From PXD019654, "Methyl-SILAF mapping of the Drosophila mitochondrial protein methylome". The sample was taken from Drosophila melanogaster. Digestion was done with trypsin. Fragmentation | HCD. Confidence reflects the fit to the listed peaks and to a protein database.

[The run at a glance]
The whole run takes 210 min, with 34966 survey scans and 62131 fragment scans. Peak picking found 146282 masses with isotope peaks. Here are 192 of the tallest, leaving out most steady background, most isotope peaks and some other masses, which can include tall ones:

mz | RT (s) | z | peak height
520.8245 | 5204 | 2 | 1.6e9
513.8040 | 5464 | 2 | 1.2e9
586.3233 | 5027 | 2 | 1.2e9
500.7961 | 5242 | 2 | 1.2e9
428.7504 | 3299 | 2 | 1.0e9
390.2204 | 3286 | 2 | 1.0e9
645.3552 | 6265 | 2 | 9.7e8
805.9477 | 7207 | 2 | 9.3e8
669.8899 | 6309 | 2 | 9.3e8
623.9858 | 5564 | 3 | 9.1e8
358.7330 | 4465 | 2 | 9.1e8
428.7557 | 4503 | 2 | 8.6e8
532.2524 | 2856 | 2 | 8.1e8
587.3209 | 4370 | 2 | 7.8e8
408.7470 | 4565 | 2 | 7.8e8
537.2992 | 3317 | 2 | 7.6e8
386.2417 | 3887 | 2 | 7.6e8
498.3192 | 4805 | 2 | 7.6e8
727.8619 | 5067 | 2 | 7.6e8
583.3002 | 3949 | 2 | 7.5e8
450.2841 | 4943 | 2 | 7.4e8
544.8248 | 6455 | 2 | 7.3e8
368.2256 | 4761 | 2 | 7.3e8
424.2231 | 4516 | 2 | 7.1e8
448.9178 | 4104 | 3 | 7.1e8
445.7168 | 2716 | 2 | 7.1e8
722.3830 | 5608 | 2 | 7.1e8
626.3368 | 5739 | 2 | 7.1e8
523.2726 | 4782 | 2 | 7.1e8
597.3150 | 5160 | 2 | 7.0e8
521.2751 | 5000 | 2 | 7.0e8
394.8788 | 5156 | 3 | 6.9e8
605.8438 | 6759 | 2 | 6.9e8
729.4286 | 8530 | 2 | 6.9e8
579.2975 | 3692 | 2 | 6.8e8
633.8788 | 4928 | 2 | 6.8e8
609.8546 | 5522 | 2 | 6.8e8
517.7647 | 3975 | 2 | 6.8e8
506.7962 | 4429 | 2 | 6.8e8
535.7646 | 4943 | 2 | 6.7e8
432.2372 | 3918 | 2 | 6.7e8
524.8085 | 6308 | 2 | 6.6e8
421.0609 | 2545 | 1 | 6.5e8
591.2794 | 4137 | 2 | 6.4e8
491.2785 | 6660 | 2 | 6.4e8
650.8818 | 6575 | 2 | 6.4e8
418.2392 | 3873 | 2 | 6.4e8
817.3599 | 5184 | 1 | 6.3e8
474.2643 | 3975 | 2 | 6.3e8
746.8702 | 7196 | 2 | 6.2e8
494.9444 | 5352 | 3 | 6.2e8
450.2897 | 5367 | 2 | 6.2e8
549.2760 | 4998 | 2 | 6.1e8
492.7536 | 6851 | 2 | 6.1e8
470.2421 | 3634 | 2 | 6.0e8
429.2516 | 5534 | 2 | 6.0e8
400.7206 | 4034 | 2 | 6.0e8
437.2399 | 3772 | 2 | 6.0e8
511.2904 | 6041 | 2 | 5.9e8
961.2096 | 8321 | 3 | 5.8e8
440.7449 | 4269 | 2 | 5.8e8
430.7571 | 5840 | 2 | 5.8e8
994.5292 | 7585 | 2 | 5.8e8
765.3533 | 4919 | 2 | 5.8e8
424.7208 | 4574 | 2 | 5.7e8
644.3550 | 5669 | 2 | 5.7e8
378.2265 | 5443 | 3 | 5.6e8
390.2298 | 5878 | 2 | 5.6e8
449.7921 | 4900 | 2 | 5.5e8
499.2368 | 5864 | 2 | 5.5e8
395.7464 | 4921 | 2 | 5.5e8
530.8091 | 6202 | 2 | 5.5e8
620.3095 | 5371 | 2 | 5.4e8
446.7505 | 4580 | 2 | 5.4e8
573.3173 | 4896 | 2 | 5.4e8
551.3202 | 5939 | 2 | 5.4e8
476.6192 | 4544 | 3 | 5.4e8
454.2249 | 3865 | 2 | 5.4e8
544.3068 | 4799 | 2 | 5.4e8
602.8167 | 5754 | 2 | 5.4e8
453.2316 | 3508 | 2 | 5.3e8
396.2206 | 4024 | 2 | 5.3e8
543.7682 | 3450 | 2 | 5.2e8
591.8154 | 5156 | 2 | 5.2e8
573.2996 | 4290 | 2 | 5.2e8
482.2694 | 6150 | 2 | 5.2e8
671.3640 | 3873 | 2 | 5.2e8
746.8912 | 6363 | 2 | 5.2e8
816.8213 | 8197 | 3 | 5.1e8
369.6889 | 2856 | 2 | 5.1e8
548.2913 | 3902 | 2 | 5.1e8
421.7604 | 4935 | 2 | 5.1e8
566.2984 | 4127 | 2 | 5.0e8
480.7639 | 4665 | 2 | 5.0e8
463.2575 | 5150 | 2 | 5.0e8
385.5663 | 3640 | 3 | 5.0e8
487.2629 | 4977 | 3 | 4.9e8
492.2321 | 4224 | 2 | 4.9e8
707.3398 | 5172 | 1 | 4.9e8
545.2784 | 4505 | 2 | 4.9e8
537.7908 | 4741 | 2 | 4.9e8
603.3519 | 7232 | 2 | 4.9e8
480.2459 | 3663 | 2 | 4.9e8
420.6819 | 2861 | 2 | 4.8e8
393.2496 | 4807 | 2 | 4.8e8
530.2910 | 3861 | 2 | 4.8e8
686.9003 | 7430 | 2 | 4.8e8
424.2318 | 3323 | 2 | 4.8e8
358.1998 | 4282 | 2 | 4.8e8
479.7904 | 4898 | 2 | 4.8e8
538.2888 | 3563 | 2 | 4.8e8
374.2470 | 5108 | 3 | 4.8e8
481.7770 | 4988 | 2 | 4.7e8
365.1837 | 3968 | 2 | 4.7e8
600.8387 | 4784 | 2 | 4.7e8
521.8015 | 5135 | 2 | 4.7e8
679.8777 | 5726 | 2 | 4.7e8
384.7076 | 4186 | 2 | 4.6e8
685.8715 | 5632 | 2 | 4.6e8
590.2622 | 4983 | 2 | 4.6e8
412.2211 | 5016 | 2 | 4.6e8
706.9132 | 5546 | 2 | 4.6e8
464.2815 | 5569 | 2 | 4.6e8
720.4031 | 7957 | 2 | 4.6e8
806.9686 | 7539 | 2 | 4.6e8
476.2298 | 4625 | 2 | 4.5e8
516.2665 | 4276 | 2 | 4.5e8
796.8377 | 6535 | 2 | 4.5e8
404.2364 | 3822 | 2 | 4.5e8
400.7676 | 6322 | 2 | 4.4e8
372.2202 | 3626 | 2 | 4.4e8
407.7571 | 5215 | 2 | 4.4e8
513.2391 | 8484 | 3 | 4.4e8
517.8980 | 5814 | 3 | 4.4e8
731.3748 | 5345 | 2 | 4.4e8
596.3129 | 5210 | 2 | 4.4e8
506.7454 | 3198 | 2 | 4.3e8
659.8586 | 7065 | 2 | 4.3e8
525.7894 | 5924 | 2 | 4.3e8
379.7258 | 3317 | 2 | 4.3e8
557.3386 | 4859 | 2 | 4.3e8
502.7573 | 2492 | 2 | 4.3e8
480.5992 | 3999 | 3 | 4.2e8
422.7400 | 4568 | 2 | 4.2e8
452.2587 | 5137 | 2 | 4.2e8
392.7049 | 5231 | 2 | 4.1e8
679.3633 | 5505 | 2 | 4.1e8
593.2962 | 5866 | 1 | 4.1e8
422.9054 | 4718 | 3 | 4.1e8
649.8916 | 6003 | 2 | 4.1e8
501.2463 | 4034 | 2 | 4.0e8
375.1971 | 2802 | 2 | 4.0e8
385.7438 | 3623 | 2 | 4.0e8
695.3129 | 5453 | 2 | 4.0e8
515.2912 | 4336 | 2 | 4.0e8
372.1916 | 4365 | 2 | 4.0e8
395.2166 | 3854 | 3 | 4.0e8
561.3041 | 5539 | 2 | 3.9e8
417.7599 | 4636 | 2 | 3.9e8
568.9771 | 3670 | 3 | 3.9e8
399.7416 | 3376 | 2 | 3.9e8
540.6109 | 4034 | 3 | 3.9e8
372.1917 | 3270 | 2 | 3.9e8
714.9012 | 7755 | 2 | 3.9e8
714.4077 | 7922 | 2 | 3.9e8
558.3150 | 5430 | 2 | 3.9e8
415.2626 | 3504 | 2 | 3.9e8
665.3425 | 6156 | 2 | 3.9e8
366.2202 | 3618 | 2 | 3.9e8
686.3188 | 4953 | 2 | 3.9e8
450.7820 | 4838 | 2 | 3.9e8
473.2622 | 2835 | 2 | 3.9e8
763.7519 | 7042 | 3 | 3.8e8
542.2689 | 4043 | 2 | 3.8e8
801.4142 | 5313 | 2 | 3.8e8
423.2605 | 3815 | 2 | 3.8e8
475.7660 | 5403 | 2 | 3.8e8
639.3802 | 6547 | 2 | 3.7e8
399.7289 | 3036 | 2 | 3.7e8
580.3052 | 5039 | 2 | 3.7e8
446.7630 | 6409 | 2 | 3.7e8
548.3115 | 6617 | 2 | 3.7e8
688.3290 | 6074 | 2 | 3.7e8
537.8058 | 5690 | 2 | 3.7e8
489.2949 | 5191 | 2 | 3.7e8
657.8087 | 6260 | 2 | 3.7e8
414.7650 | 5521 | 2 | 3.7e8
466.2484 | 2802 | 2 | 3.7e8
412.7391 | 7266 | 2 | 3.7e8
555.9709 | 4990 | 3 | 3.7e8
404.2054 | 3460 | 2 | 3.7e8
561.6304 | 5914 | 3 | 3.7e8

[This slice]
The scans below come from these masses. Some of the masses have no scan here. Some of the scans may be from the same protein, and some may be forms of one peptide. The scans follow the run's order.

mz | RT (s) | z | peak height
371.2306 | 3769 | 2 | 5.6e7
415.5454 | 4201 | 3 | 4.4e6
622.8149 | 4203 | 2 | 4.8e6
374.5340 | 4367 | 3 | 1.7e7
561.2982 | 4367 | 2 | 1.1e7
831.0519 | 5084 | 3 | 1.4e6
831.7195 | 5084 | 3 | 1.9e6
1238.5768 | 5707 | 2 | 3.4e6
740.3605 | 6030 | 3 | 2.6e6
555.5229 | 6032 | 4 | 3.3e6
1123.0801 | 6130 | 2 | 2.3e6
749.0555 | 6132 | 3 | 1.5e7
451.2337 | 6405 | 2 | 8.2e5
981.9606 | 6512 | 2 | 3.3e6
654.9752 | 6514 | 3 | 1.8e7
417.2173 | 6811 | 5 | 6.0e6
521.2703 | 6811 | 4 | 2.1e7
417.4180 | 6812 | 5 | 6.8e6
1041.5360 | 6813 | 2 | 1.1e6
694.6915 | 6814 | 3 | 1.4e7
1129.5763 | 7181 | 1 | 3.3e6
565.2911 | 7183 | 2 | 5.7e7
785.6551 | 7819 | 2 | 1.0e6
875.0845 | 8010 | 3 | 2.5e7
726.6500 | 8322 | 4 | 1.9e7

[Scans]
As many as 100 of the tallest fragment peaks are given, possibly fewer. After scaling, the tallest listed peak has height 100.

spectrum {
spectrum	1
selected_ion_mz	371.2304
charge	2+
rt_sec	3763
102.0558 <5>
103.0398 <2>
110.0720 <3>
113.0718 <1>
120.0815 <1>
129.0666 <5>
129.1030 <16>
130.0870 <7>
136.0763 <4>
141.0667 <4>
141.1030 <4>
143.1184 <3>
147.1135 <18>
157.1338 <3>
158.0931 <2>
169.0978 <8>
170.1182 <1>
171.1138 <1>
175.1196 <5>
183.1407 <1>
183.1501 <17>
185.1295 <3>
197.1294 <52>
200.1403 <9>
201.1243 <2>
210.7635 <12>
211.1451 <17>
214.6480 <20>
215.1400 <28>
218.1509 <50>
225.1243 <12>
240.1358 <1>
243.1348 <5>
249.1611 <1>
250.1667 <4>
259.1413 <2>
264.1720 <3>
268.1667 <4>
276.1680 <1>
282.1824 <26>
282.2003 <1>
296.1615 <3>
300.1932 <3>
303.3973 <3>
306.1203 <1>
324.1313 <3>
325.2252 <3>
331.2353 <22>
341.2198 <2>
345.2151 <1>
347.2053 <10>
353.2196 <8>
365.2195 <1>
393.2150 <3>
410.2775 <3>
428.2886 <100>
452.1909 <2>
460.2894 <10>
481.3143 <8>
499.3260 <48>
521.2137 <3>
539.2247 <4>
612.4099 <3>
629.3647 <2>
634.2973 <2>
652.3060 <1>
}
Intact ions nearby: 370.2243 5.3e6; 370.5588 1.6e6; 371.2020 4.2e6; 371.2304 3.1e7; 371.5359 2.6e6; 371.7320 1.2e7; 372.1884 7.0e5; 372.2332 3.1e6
Interpreted peaks:
147.1135  y1 +K
218.1509  y2 +A
331.2353  y3 +L
428.2886  y4 +P
214.6480  y4^2
499.3260  y5 +A
250.1667  y5^2
612.4099  y6 +L
243.1348  b2 +EL
129.1030  y1-H2O
130.0870  y1-NH3
200.1403  y2-H2O
201.1243  y2-NH3
410.2775  y4-H2O
225.1243  b2-H2O
296.1615  b3-H2O
393.2150  b4-H2O
102.0558  a1
215.1400  a2
141.1030  internal AP-CO
157.1338  internal LA-CO
169.0978  internal AP
183.1501  internal PL-CO
185.1295  internal LA
211.1451  internal PL
282.1824  internal LAP
353.2196  internal APLA
Top hit: ELAPLAK
Confidence in the match: 0.99
Protein: Isovaleryl-CoA dehydrogenase, mitochondrial (Ivd, Q9VSL9)
Another precursor seems to contribute: DAHQSLLATR, charge 3, m/z 371.20; its peaks: y1 175.1196, y2 276.1680, b3 324.1313, y3 347.2053, b4 452.1909, y4 460.2894, b5 539.2247, b6 652.3060

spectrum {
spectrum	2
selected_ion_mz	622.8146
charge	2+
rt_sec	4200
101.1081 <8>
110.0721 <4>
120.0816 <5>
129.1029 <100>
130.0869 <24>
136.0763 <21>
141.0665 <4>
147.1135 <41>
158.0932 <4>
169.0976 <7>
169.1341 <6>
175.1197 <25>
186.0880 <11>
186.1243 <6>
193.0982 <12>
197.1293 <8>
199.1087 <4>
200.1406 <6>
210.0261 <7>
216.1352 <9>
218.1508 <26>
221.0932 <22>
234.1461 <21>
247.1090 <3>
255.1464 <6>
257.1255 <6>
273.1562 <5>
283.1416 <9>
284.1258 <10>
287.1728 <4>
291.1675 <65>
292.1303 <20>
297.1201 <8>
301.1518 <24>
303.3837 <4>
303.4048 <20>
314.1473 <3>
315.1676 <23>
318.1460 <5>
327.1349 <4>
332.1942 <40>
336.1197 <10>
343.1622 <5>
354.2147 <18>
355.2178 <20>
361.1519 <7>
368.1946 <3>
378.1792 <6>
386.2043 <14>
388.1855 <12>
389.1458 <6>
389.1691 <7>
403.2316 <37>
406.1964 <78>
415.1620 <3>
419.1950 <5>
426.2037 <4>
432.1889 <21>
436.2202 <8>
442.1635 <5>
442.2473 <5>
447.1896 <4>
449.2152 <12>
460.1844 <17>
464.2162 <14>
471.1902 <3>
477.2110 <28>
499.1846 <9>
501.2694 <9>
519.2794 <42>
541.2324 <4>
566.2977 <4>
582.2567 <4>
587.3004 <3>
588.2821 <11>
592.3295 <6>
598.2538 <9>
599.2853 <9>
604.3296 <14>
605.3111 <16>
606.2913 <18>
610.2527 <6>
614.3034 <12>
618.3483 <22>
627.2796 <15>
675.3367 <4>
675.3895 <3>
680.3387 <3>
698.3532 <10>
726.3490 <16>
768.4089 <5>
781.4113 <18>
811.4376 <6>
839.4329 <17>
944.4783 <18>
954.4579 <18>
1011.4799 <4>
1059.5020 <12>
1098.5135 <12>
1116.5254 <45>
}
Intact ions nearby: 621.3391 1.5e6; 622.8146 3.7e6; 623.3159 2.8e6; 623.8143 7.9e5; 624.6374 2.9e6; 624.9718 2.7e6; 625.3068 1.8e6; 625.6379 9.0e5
Interpreted peaks:
147.1135  y1 +K
234.1461  y2 +S
291.1675  y3 +G
406.1964  y4 +N[Deamidated]
519.2794  y5 +L
618.3483  y6 +V
781.4113  y7 +Y
944.4783  y8 +Y
1059.5020  y9 +D
1116.5254  y10 +G
186.1243  b2 +KG
301.1518  b3 +D
464.2162  b4 +Y
627.2796  b5 +Y
314.1473  b5^2
726.3490  b6 +V
839.4329  b7 +L
954.4579  b8 +N[Deamidated]
1011.4799  b9 +G
1098.5135  b10 +S
129.1029  y1-H2O
130.0869  y1-NH3
216.1352  y2-H2O
388.1855  y4-H2O
389.1691  y4-NH3
501.2694  y5-H2O
169.0976  b2-NH3
283.1416  b3-H2O
284.1258  b3-NH3
447.1896  b4-NH3
610.2527  b5-NH3
101.1081  a1
273.1562  a3
436.2202  a4
599.2853  a5
698.3532  a6
811.4376  a7
614.3034  precursor-NH3^2
327.1349  internal YY
336.1197  internal GDY
426.2037  internal YYV
442.1635  internal DYY
499.1846  internal GDYY
541.2324  internal DYYV
136.0763  Y immonium
Top hit: KGDYYVLN[Deamidated]GSK
Confidence in the match: 0.99
Protein: Isovaleryl-CoA dehydrogenase, mitochondrial (Ivd, Q9VSL9)

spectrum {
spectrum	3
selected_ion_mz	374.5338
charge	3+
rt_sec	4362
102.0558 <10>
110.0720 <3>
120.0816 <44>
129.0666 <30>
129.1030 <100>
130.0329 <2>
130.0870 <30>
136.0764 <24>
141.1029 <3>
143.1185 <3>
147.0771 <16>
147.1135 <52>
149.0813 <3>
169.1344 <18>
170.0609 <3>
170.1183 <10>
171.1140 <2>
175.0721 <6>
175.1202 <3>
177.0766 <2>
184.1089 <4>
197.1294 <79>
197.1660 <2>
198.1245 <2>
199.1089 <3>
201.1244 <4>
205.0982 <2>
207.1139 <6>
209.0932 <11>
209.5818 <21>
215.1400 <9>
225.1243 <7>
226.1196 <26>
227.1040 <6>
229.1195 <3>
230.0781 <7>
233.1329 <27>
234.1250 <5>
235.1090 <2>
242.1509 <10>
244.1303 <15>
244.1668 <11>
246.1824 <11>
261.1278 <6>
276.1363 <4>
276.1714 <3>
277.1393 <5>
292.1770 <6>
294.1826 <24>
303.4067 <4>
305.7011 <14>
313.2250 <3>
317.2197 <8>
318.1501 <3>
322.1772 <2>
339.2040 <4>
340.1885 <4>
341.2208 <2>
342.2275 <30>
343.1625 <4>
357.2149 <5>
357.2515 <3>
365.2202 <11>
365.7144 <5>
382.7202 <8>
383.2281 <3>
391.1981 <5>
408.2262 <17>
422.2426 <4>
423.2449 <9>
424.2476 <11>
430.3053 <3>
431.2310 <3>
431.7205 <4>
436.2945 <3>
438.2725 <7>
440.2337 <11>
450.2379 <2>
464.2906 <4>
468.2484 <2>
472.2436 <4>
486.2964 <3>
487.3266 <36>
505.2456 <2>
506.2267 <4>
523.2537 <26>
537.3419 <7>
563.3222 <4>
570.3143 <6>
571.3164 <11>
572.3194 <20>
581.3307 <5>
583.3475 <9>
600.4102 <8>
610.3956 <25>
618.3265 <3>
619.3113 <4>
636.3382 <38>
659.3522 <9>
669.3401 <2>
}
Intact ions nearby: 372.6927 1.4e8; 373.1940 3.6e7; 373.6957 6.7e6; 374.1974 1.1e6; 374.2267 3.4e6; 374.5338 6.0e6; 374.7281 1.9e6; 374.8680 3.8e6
Interpreted peaks:
147.1135  y1 +K
294.1826  y2 +F
408.2262  y3 +N
523.2537  y4 +D
636.3382  y5 +L
382.7202  y6^2 +K
440.2337  y7^2 +D
129.1030  y1-H2O
130.0870  y1-NH3
276.1714  y2-H2O
391.1981  y3-NH3
505.2456  y4-H2O
506.2267  y4-NH3
618.3265  y5-H2O
619.3113  y5-NH3
431.2310  y7-H2O^2
431.7205  y7-NH3^2
225.1243  b2-H2O
468.2484  b4-H2O
581.3307  b5-H2O
102.0558  a1
215.1400  a2
343.1625  internal LDN
357.2149  internal IDK
472.2436  internal DKLD
120.0816  F immonium
Top hit: EIDKLDNFK
Confidence in the match: 0.99
Protein: Isovaleryl-CoA dehydrogenase, mitochondrial (Ivd, Q9VSL9)

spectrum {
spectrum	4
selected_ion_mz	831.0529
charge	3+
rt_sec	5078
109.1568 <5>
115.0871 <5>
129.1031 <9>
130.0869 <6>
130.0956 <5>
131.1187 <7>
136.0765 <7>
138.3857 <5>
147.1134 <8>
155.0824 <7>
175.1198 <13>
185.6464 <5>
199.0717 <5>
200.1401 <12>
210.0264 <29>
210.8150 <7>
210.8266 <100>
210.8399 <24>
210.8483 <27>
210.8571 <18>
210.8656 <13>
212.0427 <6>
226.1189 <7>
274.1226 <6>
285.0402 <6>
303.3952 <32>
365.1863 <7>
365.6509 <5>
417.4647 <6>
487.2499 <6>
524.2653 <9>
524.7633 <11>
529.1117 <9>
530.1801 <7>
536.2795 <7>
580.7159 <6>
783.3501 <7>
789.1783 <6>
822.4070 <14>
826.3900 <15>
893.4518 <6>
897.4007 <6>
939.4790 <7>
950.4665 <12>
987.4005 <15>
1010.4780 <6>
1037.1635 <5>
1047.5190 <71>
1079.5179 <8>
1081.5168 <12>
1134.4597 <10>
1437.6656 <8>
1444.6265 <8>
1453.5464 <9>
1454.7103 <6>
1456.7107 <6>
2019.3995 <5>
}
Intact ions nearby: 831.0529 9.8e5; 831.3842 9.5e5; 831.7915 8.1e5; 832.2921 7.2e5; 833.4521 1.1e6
Interpreted peaks:
147.1134  y1 +K
365.1863  y3 +SM
822.4070  y8
893.4518  y9 +A
950.4665  y10 +G
1047.5190  y11 +P
524.2653  y11^2
826.3900  y17^2
274.1226  b2 +LC[Carbamidomethyl]
783.3501  b7
897.4007  b9 +GG
1010.4780  b10 +L
1081.5168  b11 +A
1444.6265  b14 +M[Oxidation]SE
129.1031  y1-H2O
130.0869  y1-NH3
226.1189  internal PGA
524.7633  y11^2+i
Top hit: LC[Carbamidomethyl]SGEHVGGLAM[Oxidation]SEPGAGSDVVSMK
Confidence in the match: 0.99
Protein: Isovaleryl-CoA dehydrogenase, mitochondrial (Ivd, Q9VSL9)

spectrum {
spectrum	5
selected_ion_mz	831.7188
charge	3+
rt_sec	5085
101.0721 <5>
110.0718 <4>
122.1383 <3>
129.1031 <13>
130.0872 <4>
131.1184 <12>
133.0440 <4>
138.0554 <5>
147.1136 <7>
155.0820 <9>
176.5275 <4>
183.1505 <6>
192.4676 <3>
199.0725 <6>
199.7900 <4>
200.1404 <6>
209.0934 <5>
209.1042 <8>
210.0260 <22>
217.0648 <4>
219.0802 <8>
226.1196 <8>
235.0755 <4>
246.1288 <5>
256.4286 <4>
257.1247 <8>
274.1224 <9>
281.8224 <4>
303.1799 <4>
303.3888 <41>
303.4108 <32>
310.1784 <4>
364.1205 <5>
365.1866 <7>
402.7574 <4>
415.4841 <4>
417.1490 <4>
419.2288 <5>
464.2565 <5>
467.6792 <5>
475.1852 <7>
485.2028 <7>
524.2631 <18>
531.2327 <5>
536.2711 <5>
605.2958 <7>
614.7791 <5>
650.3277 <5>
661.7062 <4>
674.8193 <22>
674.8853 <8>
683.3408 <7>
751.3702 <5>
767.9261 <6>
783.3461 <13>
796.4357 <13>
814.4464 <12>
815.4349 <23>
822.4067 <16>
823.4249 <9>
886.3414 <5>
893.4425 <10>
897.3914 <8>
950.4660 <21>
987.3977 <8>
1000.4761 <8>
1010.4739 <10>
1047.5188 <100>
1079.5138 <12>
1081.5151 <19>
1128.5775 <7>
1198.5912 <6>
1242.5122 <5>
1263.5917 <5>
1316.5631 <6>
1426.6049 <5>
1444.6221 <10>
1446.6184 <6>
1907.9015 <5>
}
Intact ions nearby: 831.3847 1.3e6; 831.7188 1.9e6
Interpreted peaks:
147.1136  y1 +K
365.1866  y3 +SM
464.2565  y4 +V
822.4067  y8
893.4425  y9 +A
950.4660  y10 +G
1047.5188  y11 +P
524.2631  y11^2
1263.5917  y13 +SE
274.1224  b2 +LC[Carbamidomethyl]
783.3461  b7
897.3914  b9 +GG
1010.4739  b10 +L
1081.5151  b11 +A
614.7791  b12^2 +M[Oxidation]
1444.6221  b14 +SE
129.1031  y1-H2O
130.0872  y1-NH3
1426.6049  b14-H2O
246.1288  a2
226.1196  internal PGA
364.1205  internal M[Oxidation]SE
485.2028  internal PGAGSD
110.0718  H immonium
133.0440  C(cam) immonium
Top hit: LC[Carbamidomethyl]SGEHVGGLAM[Oxidation]SEPGAGSDVVSMK selected as M+2
Confidence in the match: 0.99
Protein: Isovaleryl-CoA dehydrogenase, mitochondrial (Ivd, Q9VSL9)

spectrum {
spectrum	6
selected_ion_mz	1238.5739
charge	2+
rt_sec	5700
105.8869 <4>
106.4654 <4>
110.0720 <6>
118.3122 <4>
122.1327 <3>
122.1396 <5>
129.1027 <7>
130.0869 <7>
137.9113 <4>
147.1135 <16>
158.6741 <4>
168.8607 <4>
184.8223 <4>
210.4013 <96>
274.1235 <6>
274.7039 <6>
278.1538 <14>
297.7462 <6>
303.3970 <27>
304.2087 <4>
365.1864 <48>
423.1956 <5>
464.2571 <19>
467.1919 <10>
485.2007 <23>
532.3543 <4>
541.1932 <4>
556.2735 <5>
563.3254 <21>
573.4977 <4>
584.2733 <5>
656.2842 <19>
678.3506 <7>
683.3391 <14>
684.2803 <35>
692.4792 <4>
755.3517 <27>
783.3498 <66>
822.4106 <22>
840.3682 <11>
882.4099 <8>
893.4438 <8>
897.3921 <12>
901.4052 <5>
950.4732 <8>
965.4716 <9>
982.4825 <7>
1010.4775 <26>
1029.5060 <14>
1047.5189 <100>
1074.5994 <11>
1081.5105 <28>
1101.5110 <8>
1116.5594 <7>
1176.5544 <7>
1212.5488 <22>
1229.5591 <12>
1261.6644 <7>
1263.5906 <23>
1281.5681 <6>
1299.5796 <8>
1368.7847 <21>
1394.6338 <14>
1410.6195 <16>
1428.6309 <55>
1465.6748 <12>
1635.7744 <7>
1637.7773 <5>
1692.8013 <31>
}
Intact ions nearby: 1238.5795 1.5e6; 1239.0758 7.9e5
Interpreted peaks:
147.1135  y1 +K
278.1538  y2 +M
365.1864  y3 +S
464.2571  y4 +V
563.3254  y5 +V
678.3506  y6 +D
822.4106  y8 +GS
893.4438  y9 +A
950.4732  y10 +G
1047.5189  y11 +P
1176.5544  y12 +E
1263.5906  y13 +S
1394.6338  y14 +M
1465.6748  y15 +A
1635.7744  y17 +GL
1692.8013  y18 +G
1101.5110  y23^2
274.1235  b2 +LC[Carbamidomethyl]
684.2803  b6
783.3498  b7 +V
840.3682  b8 +G
897.3921  b9 +G
1010.4775  b10 +L
1081.5105  b11 +A
1212.5488  b12 +M
1299.5796  b13 +S
1428.6309  b14 +E
129.1027  y1-H2O
130.0869  y1-NH3
1029.5060  y11-H2O
1281.5681  b13-H2O
1410.6195  b14-H2O
656.2842  a6
755.3517  a7
982.4825  a10
1229.5591  precursor-NH3^2
485.2007  internal PGAGSD
110.0720  H immonium
Top hit: LC[Carbamidomethyl]SGEHVGGLAMSEPGAGSDVVSMK selected as M+1
Confidence in the match: 0.99
Protein: Isovaleryl-CoA dehydrogenase, mitochondrial (Ivd, Q9VSL9)

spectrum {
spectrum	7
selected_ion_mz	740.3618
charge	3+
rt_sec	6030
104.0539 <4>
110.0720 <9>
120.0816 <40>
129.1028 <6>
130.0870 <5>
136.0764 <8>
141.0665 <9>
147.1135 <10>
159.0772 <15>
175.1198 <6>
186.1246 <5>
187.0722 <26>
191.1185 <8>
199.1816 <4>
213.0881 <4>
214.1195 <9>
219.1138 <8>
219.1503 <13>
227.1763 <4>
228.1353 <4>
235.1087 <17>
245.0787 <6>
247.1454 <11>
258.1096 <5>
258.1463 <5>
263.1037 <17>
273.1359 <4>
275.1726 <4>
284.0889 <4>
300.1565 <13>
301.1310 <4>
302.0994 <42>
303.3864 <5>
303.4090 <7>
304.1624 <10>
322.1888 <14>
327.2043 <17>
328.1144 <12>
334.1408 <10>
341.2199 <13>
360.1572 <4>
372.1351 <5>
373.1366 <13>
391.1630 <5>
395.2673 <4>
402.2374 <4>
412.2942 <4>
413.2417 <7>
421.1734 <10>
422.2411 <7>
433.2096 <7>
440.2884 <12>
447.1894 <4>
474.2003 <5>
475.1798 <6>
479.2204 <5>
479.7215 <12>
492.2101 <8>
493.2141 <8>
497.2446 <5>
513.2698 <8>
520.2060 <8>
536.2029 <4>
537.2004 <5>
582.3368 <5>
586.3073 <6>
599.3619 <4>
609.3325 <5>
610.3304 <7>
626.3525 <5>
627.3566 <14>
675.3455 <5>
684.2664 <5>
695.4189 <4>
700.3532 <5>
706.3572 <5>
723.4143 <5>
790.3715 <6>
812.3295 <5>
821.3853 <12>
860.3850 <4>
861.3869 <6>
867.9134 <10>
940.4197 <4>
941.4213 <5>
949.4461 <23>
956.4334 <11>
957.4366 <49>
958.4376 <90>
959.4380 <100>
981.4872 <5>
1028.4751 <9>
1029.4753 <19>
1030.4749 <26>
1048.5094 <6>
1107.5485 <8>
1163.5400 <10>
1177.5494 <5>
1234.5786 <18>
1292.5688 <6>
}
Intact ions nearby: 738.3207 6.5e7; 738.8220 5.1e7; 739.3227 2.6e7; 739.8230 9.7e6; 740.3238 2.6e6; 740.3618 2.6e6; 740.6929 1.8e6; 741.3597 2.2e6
Interpreted peaks:
147.1135  y1 +K
275.1726  y2 +Q
675.3455  y5 +EDR
790.3715  y6 +D
1107.5485  y9 +FGL
867.9134  y15^2
949.4461  y16^2 +Y
322.1888  b3 +LAH
981.4872  b9
129.1028  y1-H2O
130.0870  y1-NH3
258.1463  y2-NH3
1028.4751  b18-NH3^2
104.0539  M immonium
110.0720  H immonium
120.0816  F immonium
136.0764  Y immonium
Top hit: LAHYPVNDAMFGLDEDRQK
Confidence in the match: 0.85
Protein: Isovaleryl-CoA dehydrogenase, mitochondrial (Ivd, Q9VSL9)

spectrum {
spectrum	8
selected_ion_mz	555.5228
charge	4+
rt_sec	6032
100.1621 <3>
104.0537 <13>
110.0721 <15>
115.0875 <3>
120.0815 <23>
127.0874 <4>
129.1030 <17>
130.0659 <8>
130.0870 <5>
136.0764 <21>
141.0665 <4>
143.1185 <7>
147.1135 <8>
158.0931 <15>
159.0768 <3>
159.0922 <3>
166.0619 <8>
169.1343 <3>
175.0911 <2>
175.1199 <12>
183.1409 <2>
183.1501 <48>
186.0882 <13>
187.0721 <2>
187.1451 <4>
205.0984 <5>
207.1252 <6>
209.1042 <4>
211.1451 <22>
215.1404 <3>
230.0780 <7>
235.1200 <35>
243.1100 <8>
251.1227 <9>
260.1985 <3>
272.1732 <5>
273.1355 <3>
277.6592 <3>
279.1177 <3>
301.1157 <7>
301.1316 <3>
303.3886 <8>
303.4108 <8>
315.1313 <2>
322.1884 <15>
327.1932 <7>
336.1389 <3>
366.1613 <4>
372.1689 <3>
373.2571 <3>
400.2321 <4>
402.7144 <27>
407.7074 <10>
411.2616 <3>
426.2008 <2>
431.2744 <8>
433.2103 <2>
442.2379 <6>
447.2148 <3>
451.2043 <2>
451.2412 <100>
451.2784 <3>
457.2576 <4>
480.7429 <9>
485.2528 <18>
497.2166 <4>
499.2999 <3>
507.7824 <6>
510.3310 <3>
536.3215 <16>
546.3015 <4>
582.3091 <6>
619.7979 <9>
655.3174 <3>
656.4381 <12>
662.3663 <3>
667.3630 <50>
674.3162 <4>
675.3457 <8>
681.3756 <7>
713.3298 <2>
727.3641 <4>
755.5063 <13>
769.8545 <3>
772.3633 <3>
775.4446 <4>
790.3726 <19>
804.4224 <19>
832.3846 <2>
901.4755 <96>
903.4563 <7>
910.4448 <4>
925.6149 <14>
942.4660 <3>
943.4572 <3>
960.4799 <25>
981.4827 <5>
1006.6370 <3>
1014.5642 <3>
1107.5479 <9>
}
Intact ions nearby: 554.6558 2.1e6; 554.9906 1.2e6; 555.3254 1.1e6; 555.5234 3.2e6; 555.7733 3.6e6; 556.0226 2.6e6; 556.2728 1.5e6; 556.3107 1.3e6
Same neutral mass as scan 7, at another charge and at about the same time. Shared peaks include scan 7's b3, b9, y1, y5, y6 and y9.
Interpreted peaks:
147.1135  y1 +K
431.2744  y3 +RQ
546.3015  y4 +D
675.3457  y5 +E
790.3726  y6 +D
903.4563  y7 +L
960.4799  y8 +G
480.7429  y8^2
1107.5479  y9 +F
619.7979  y10^2 +M
655.3174  y11^2 +A
769.8545  y13^2 +ND
322.1884  b3 +LAH
485.2528  b4 +Y
582.3091  b5 +P
681.3756  b6 +V
910.4448  b8 +ND
981.4827  b9 +A
129.1030  y1-H2O
130.0870  y1-NH3
772.3633  y6-H2O
942.4660  y8-H2O
943.4572  y8-NH3
447.2148  b8-NH3^2
457.2576  a4
301.1157  internal NDA
336.1389  internal MFG
372.1689  internal AHY
426.2008  internal PVND
433.2103  internal FGLD
104.0537  M immonium
110.0721  H immonium
120.0815  F immonium
136.0764  Y immonium
Top hit: LAHYPVNDAMFGLDEDRQK
Confidence in the match: 0.99
Protein: Isovaleryl-CoA dehydrogenase, mitochondrial (Ivd, Q9VSL9)

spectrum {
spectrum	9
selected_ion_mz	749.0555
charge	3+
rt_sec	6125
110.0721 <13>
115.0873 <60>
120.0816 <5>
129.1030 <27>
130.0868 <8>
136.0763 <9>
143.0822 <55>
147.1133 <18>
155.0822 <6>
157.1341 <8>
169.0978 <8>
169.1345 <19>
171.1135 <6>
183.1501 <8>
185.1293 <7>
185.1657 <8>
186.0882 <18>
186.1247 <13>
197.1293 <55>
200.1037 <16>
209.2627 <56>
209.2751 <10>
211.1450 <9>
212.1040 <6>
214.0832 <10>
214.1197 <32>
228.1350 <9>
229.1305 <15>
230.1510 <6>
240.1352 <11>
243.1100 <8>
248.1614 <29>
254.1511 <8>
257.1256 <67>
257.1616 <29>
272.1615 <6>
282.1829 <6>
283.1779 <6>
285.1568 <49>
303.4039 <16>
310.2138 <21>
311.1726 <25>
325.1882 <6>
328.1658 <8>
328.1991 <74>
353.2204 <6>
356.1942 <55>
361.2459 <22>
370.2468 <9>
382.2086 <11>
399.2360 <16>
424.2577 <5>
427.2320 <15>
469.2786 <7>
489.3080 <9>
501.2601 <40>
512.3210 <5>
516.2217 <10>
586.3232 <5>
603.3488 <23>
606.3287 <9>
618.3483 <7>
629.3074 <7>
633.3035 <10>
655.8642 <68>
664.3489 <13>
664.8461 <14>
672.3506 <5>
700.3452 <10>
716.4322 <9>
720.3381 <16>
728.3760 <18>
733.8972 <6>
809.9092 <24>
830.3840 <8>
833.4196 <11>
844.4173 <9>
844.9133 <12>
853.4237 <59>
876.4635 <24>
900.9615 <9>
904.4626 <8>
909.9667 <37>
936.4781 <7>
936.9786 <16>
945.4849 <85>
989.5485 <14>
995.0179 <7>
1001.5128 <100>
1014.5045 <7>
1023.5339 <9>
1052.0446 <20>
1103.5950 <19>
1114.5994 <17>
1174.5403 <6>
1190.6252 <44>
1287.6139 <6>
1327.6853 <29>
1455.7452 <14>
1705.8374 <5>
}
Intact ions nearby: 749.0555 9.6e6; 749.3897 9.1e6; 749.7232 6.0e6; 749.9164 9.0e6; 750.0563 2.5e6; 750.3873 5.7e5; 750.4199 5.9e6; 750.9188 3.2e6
Interpreted peaks:
147.1133  y1 +K
248.1614  y2 +T
361.2459  y3 +L
489.3080  y4 +Q
603.3488  y5 +N
716.4322  y6 +I
876.4635  y7 +C[Carbamidomethyl]
989.5485  y8 +L
1103.5950  y9 +N
1190.6252  y10 +S
1327.6853  y11 +H
664.3489  y11^2
1455.7452  y13 +GA
728.3760  y13^2
809.9092  y14^2 +Y
1705.8374  y15 +S
853.4237  y15^2
909.9667  y16^2 +L
945.4849  y17^2 +A
995.0179  y18^2 +V
1023.5339  y19^2 +G
1052.0446  y20^2 +G
143.0822  b2 +AA
200.1037  b3 +G
257.1256  b4 +G
356.1942  b5 +V
427.2320  b6 +A
129.1030  y1-H2O
130.0868  y1-NH3
230.1510  y2-H2O
586.3232  y5-NH3
844.4173  y15-H2O^2
844.9133  y15-NH3^2
900.9615  y16-H2O^2
936.4781  y17-H2O^2
936.9786  y17-NH3^2
115.0873  a2
229.1305  a4
328.1991  a5
399.2360  a6
157.1341  internal AL-CO
171.1135  internal VA
185.1293  internal AL
186.0882  internal AGG
214.1197  internal GGV
228.1350  internal NL
243.1100  internal NQ
254.1511  internal ALS-H2O
272.1615  internal ALS
285.1568  internal AGGV
469.2786  internal INQL
110.0721  H immonium
136.0763  Y immonium
664.8461  y11^2+i
Top hit: AAGGVALSYGAHSNLC[Carbamidomethyl]INQLTK
Confidence in the match: 0.99
Protein: Isovaleryl-CoA dehydrogenase, mitochondrial (Ivd, Q9VSL9)

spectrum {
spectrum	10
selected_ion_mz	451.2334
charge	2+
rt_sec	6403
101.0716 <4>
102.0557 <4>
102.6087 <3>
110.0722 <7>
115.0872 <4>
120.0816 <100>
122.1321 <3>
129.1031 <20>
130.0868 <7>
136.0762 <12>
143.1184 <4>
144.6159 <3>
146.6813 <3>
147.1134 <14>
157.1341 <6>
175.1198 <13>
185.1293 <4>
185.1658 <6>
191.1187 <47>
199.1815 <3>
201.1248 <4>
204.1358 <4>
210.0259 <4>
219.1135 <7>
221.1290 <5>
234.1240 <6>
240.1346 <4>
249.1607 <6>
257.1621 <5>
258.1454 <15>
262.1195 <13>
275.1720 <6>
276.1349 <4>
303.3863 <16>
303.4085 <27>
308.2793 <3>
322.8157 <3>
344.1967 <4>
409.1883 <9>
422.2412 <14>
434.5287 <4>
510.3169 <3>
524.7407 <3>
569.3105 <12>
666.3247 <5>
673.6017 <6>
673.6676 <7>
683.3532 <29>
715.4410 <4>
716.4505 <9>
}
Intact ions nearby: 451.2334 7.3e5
Interpreted peaks:
147.1134  y1 +K
275.1720  y2 +Q
422.2412  y3 +F
569.3105  y4 +F
683.3532  y5 +N
219.1135  b2 +AF
129.1031  y1-H2O
130.0868  y1-NH3
257.1621  y2-H2O
258.1454  y2-NH3
666.3247  y5-NH3
191.1187  a2
234.1240  internal FN-CO
262.1195  internal FN
276.1349  internal FQ
409.1883  internal FNF
101.0716  Q immonium
120.0816  F immonium
Top hit: AFNFFQK
Confidence in the match: 0.99
Protein: Isovaleryl-CoA dehydrogenase, mitochondrial (Ivd, Q9VSL9)

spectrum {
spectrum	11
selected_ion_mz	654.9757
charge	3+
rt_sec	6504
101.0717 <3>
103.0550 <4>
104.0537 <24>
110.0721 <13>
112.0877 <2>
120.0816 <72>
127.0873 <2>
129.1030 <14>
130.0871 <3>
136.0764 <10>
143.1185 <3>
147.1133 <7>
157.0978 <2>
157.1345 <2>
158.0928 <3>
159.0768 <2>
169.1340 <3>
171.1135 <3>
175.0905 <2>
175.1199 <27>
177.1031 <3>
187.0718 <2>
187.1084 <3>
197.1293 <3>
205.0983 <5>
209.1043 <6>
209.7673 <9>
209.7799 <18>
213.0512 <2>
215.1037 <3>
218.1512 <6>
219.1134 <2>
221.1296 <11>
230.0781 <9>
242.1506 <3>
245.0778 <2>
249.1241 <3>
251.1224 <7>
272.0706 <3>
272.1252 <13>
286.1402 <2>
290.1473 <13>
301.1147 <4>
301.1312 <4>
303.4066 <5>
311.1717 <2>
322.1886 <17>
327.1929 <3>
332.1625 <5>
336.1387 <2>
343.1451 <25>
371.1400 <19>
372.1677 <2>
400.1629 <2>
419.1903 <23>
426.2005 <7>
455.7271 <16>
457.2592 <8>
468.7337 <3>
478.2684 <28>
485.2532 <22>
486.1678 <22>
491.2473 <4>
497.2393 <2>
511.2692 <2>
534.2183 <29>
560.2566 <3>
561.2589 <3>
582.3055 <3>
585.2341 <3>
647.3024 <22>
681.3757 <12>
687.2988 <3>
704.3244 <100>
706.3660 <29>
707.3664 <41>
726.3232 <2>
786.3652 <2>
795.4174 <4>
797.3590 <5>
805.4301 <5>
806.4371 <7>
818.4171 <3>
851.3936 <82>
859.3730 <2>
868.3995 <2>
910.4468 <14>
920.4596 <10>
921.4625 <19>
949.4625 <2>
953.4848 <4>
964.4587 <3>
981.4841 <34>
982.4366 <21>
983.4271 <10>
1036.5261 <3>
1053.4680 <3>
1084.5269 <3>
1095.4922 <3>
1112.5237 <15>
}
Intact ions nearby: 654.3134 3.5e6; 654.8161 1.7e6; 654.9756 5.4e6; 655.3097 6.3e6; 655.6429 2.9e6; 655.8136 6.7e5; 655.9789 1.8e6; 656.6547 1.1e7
Against scan 8, the neutral mass is about 256.16 Da lighter. Shared peaks include that scan's b3, b4, b5, b6, b8 and b9. Shifted by that mass: that scan's y3 to 175.1199 (y1 here), y4 to 290.1473 (y2 here), y5 to 419.1903 (y3 here), y6 to 534.2183 (y4 here), y7 to 647.3024 (y5 here).
Interpreted peaks:
175.1199  y1 +R
290.1473  y2 +D
419.1903  y3 +E
534.2183  y4 +D
647.3024  y5 +L
704.3244  y6 +G
851.3936  y7 +F
426.2005  y7^2
982.4366  y8 +M
1053.4680  y9 +A
322.1886  b3 +LAH
485.2532  b4 +Y
582.3055  b5 +P
681.3757  b6 +V
795.4174  b7 +N
910.4468  b8 +D
455.7271  b8^2
981.4841  b9 +A
491.2473  b9^2
1112.5237  b10 +M
158.0928  y1-NH3
687.2988  y6-NH3
964.4587  b9-NH3
1095.4922  b10-NH3
157.1345  a2
457.2592  a4
953.4848  a9
1084.5269  a10
143.1185  internal GL-CO
159.0768  internal DA-CO
169.1340  internal PV-CO
171.1135  internal GL
177.1031  internal FG-CO
187.0718  internal DA
197.1293  internal PV
205.0983  internal FG
209.1043  internal AH
230.0781  internal ND
245.0778  internal DE
286.1402  internal GLD
301.1147  internal NDA
301.1312  internal HY
311.1717  internal PVN
336.1387  internal MFG
372.1677  internal AHY
497.2393  internal PVNDA
104.0537  M immonium
110.0721  H immonium
112.0877  R-NH3 immonium
120.0816  F immonium
136.0764  Y immonium
Top hit: LAHYPVNDAMFGLDEDR
Confidence in the match: 0.99
Protein: Isovaleryl-CoA dehydrogenase, mitochondrial (Ivd, Q9VSL9)

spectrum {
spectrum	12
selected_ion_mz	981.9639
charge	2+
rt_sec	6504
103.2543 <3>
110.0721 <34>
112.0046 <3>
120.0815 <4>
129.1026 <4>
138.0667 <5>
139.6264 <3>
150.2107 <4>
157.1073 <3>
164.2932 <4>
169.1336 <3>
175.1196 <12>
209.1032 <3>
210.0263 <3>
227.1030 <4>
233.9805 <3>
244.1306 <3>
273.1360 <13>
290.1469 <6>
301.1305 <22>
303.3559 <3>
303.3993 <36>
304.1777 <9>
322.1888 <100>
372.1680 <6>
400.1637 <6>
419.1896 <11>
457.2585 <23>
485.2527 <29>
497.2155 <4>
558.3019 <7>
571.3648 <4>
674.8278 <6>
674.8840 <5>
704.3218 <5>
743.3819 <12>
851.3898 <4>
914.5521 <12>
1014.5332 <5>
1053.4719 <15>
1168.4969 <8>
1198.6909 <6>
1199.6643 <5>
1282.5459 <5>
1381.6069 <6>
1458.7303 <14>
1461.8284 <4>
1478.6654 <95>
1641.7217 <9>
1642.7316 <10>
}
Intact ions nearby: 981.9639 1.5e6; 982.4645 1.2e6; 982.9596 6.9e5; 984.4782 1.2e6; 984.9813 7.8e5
The same neutral mass as scan 11, at another charge and at about the same time. Shared peaks include that scan's b3, b4, y1, y2, y3, y6, y7 and y9.
Interpreted peaks:
175.1196  y1 +R
290.1469  y2 +D
419.1896  y3 +E
704.3218  y6 +GLD
851.3898  y7 +F
1053.4719  y9 +AM
1168.4969  y10 +D
1282.5459  y11 +N
1381.6069  y12 +V
1478.6654  y13 +P
1641.7217  y14 +Y
322.1888  b3 +LAH
485.2527  b4 +Y
157.1073  y1-H2O
304.1777  b3-H2O
457.2585  a4
209.1032  internal AH
273.1360  internal HY-CO
301.1305  internal HY
372.1680  internal AHY
110.0721  H immonium
120.0815  F immonium
1642.7316  y14+i
Top hit: LAHYPVNDAMFGLDEDR
Confidence in the match: 0.99
Protein: Isovaleryl-CoA dehydrogenase, mitochondrial (Ivd, Q9VSL9)

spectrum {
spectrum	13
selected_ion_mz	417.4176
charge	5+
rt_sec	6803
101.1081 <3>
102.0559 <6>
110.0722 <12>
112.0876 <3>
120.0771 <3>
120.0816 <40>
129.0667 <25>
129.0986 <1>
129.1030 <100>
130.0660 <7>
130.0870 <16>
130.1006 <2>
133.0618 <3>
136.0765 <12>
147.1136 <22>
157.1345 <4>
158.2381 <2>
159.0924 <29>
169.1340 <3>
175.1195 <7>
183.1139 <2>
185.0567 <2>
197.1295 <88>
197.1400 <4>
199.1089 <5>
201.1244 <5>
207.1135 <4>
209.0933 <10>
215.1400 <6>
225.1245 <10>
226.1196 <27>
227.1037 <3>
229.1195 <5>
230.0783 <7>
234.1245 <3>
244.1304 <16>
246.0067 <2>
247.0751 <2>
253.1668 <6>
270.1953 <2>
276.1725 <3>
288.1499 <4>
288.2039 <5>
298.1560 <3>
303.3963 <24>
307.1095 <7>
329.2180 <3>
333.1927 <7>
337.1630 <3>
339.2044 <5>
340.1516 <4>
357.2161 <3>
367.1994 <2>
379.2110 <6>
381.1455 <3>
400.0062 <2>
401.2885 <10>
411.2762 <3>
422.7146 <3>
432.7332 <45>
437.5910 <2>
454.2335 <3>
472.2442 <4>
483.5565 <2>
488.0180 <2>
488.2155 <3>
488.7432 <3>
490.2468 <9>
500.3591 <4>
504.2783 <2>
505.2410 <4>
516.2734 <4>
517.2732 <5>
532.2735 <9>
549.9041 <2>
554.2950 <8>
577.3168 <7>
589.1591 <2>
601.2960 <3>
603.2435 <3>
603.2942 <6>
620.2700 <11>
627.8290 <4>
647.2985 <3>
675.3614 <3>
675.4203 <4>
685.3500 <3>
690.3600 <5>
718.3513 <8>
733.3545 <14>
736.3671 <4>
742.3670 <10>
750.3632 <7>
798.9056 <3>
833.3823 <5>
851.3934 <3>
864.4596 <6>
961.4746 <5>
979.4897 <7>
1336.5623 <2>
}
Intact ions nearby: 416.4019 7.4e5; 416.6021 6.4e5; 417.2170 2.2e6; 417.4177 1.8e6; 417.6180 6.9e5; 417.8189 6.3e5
Interpreted peaks:
147.1136  y1 +K
333.1927  y2 +W
577.3168  y4 +PF
864.4596  y6 +MR
432.7332  y6^2
979.4897  y7 +D
490.2468  y7^2
554.2950  y8^2 +K
627.8290  y9^2 +F
742.3670  y11^2 +DN
798.9056  y12^2 +L
129.1030  y1-H2O
130.0870  y1-NH3
961.4746  y7-H2O
733.3545  y11-H2O^2
225.1245  b2-H2O
340.1516  b3-H2O
601.2960  b10-NH3^2
102.0559  a1
215.1400  a2
357.2161  internal IDK
472.2442  internal DKLD
505.2410  internal DNFK
532.2735  internal MRPF
101.1081  K immonium
112.0876  R-NH3 immonium
120.0816  F immonium
159.0924  W immonium
Top hit: EIDKLDNFKDMRPFWK selected as M+1
Confidence in the match: 0.99
Protein: Isovaleryl-CoA dehydrogenase, mitochondrial (Ivd, Q9VSL9)

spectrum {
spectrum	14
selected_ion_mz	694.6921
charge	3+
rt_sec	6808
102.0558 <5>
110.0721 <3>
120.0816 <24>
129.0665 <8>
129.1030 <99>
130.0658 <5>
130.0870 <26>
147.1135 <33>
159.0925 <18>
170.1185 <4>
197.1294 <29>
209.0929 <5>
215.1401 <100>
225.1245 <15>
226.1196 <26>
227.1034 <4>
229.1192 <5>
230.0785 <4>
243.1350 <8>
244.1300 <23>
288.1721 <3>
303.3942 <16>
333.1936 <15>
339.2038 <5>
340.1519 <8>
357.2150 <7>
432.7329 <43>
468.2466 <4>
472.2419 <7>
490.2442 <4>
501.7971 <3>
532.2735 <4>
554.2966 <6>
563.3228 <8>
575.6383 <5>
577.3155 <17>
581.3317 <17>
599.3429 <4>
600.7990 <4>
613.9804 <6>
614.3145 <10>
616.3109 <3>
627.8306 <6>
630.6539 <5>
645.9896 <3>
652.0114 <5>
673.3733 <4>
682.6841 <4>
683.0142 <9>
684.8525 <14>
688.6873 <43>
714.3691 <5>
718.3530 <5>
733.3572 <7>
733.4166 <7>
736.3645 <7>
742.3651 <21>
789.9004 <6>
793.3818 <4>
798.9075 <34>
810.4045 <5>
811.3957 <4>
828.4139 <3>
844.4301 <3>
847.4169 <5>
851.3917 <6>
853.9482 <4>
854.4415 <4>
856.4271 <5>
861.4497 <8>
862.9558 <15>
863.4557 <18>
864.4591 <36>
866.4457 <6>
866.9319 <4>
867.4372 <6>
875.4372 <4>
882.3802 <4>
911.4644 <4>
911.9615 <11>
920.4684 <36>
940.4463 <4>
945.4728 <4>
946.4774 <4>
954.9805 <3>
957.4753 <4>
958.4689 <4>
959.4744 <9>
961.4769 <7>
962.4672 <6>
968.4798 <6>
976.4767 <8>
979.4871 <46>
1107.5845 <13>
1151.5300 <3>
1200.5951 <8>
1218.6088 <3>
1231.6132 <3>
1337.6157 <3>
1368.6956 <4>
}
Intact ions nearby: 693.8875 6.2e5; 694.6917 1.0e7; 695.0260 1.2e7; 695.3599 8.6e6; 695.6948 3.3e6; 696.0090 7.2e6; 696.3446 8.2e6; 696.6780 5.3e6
Relative to scan 3, this peptide measures about 960.47 Da heavier. Recurring here: scan 3's y1. Moved by the same mass, divided by the ion's charge: scan 3's y3 to 1368.6956 (y10 here), y6^2 to 862.9558 (y13^2 here), y7^2 to 920.4684 (y14^2 here).
Interpreted peaks:
147.1135  y1 +K
333.1936  y2 +W
577.3155  y4 +PF
733.4166  y5 +R
864.4591  y6 +M
432.7329  y6^2
979.4871  y7 +D
490.2442  y7^2
1107.5845  y8 +K
554.2966  y8^2
627.8306  y9^2 +F
1368.6956  y10 +N
684.8525  y10^2
742.3651  y11^2 +D
798.9075  y12^2 +L
862.9558  y13^2 +K
575.6383  y13^3
920.4684  y14^2 +D
613.9804  y14^3
243.1350  b2 +EI
599.3429  b5 +DKL
714.3691  b6 +D
828.4139  b7 +N
1218.6088  b10 +FKD
875.4372  b14^2
968.4798  b15^2 +W
129.1030  y1-H2O
130.0870  y1-NH3
961.4769  y7-H2O
962.4672  y7-NH3
733.3572  y11-H2O^2
789.9004  y12-H2O^2
853.9482  y13-H2O^2
854.4415  y13-NH3^2
911.4644  y14-H2O^2
911.9615  y14-NH3^2
225.1245  b2-H2O
340.1519  b3-H2O
468.2466  b4-H2O
581.3317  b5-H2O
810.4045  b7-H2O
957.4753  b8-H2O
1200.5951  b10-H2O
600.7990  b10-H2O^2
866.9319  b14-NH3^2
959.4744  b15-H2O^2
102.0558  a1
215.1401  a2
688.6873  precursor-H2O^3
229.1192  internal ID
230.0785  internal DN
244.1300  internal DK
357.2150  internal IDK
472.2419  internal DKLD
532.2735  internal MRPF
120.0816  F immonium
159.0925  W immonium
614.3145  y14^3+i
863.4557  y13^2+i
867.4372  b14-NH3^2+i
Top hit: EIDKLDNFKDMRPFWK
Confidence in the match: 0.99
Protein: Isovaleryl-CoA dehydrogenase, mitochondrial (Ivd, Q9VSL9)

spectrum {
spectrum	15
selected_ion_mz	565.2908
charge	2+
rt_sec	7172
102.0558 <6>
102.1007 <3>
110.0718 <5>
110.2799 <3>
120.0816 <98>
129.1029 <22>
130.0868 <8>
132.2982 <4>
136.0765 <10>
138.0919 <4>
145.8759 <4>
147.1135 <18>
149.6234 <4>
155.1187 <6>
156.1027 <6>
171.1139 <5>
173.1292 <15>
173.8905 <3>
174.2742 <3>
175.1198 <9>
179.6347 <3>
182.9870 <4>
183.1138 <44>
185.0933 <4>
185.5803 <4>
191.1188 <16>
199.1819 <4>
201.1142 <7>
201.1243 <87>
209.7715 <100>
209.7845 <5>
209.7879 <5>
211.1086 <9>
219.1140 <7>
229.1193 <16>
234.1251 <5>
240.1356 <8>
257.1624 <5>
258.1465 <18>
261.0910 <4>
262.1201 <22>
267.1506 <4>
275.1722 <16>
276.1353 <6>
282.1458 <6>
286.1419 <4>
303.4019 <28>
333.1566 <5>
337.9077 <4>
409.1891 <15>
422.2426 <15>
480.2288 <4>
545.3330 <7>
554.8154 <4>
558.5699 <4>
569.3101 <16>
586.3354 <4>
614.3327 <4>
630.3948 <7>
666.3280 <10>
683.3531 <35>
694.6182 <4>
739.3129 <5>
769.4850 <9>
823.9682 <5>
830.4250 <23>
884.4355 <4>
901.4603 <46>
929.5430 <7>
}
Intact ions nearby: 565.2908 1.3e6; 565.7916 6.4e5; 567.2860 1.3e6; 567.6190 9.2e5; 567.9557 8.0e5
Compared with scan 10, the neutral mass is about 228.11 Da heavier. The peaks in common include that scan's y1, y2, y3, y4 and y5.
Interpreted peaks:
147.1135  y1 +K
275.1722  y2 +Q
422.2426  y3 +F
569.3101  y4 +F
683.3531  y5 +N
830.4250  y6 +F
901.4603  y7 +A
229.1193  b2 +EV
129.1029  y1-H2O
130.0868  y1-NH3
257.1624  y2-H2O
258.1465  y2-NH3
666.3280  y5-NH3
884.4355  y7-NH3
211.1086  b2-H2O
282.1458  b3-H2O
102.0558  a1
201.1243  a2
171.1139  internal VA
191.1188  internal AF-CO
219.1140  internal AF
234.1251  internal FN-CO
262.1201  internal FN
276.1353  internal FQ
333.1566  internal AFN
409.1891  internal FNF
480.2288  internal AFNF
120.0816  F immonium
Top hit: EVAFNFFQK
Confidence in the match: 0.99
Protein: Isovaleryl-CoA dehydrogenase, mitochondrial (Ivd, Q9VSL9)

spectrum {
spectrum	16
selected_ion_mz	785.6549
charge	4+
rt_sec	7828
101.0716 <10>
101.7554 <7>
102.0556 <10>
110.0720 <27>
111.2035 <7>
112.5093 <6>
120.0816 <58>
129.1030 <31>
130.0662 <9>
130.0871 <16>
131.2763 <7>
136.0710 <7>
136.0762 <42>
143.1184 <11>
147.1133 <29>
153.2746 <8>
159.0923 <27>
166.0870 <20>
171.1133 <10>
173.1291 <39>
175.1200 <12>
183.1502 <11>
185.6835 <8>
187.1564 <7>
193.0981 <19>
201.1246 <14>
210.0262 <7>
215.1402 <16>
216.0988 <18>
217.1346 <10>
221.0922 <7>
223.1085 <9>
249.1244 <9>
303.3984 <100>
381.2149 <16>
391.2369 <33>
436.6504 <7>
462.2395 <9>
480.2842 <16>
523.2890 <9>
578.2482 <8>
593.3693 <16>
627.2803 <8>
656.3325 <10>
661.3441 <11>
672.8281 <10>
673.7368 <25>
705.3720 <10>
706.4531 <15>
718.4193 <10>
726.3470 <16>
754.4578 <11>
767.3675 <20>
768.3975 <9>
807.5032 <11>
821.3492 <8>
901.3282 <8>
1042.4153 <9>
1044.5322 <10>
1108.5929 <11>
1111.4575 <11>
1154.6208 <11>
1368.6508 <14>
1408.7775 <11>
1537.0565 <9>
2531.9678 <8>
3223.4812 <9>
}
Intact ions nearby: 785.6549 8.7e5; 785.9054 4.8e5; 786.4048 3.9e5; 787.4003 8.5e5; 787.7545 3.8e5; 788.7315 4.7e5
Interpreted peaks:
147.1133  y1 +K
381.2149  y3 +YA
480.2842  y4 +V
593.3693  y5 +I
706.4531  y6 +L
807.5032  y7 +T
1108.5929  y10 +DAD
627.2803  b5
726.3470  b6 +V
129.1030  y1-H2O
130.0871  y1-NH3
201.1246  y2-NH3
120.0816  F immonium
136.0762  Y immonium
159.0923  W immonium
Top hit: KGDYYVLNGSKFWITNGSDADTLIVYAK selected as M+1
Confidence in the match: 0.70
Other candidates: KGDYYVLN[Deamidated]GSKFWITNGSDADTLIVYAK (0.10); KGDYYVLNGSKFWITN[Deamidated]GSDADTLIVYAK (0.10)
The extra dalton could be deamidation or an isotope peak.
Protein: Isovaleryl-CoA dehydrogenase, mitochondrial (Ivd, Q9VSL9)

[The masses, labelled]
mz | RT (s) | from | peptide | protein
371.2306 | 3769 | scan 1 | ELAPLAK | Ivd
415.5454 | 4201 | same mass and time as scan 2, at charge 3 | KGDYYVLN[Deamidated]GSK | Ivd
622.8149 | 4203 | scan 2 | KGDYYVLN[Deamidated]GSK | Ivd
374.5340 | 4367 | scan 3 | EIDKLDNFK | Ivd
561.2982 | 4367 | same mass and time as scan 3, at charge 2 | EIDKLDNFK | Ivd
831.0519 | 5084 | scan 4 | LC[Carbamidomethyl]SGEHVGGLAM[Oxidation]SEPGAGSDVVSMK | Ivd
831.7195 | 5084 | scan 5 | LC[Carbamidomethyl]SGEHVGGLAM[Oxidation]SEPGAGSDVVSMK selected as M+2 | Ivd
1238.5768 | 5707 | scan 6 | LC[Carbamidomethyl]SGEHVGGLAMSEPGAGSDVVSMK selected as M+1 | Ivd
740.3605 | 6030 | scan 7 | LAHYPVNDAMFGLDEDRQK | Ivd
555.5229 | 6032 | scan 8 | LAHYPVNDAMFGLDEDRQK | Ivd
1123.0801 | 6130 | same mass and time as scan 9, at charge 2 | AAGGVALSYGAHSNLC[Carbamidomethyl]INQLTK | Ivd
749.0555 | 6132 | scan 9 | AAGGVALSYGAHSNLC[Carbamidomethyl]INQLTK | Ivd
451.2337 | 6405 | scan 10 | AFNFFQK | Ivd
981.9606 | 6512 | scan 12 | LAHYPVNDAMFGLDEDR | Ivd
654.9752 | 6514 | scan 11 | LAHYPVNDAMFGLDEDR | Ivd
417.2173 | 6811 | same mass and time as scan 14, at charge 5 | EIDKLDNFKDMRPFWK | Ivd
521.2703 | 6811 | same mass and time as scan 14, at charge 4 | EIDKLDNFKDMRPFWK | Ivd
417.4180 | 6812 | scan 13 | EIDKLDNFKDMRPFWK selected as M+1 | Ivd
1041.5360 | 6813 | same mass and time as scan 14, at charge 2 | EIDKLDNFKDMRPFWK | Ivd
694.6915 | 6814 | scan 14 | EIDKLDNFKDMRPFWK | Ivd
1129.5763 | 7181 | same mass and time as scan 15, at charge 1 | EVAFNFFQK | Ivd
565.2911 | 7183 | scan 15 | EVAFNFFQK | Ivd
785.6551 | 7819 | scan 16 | KGDYYVLNGSKFWITNGSDADTLIVYAK selected as M+1 (uncertain) | Ivd
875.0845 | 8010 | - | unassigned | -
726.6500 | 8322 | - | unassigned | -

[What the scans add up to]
- Scans 1, 2, 3, 4, 5, 6, 7, 8, 9, 10, 11, 12, 13, 14, 15 and 16: 11 peptides of Isovaleryl-CoA dehydrogenase, mitochondrial (Ivd, Q9VSL9). These scans cover residues 27-45, 48-79, 115-136, 150-174 and 180-207 of its 420 residues.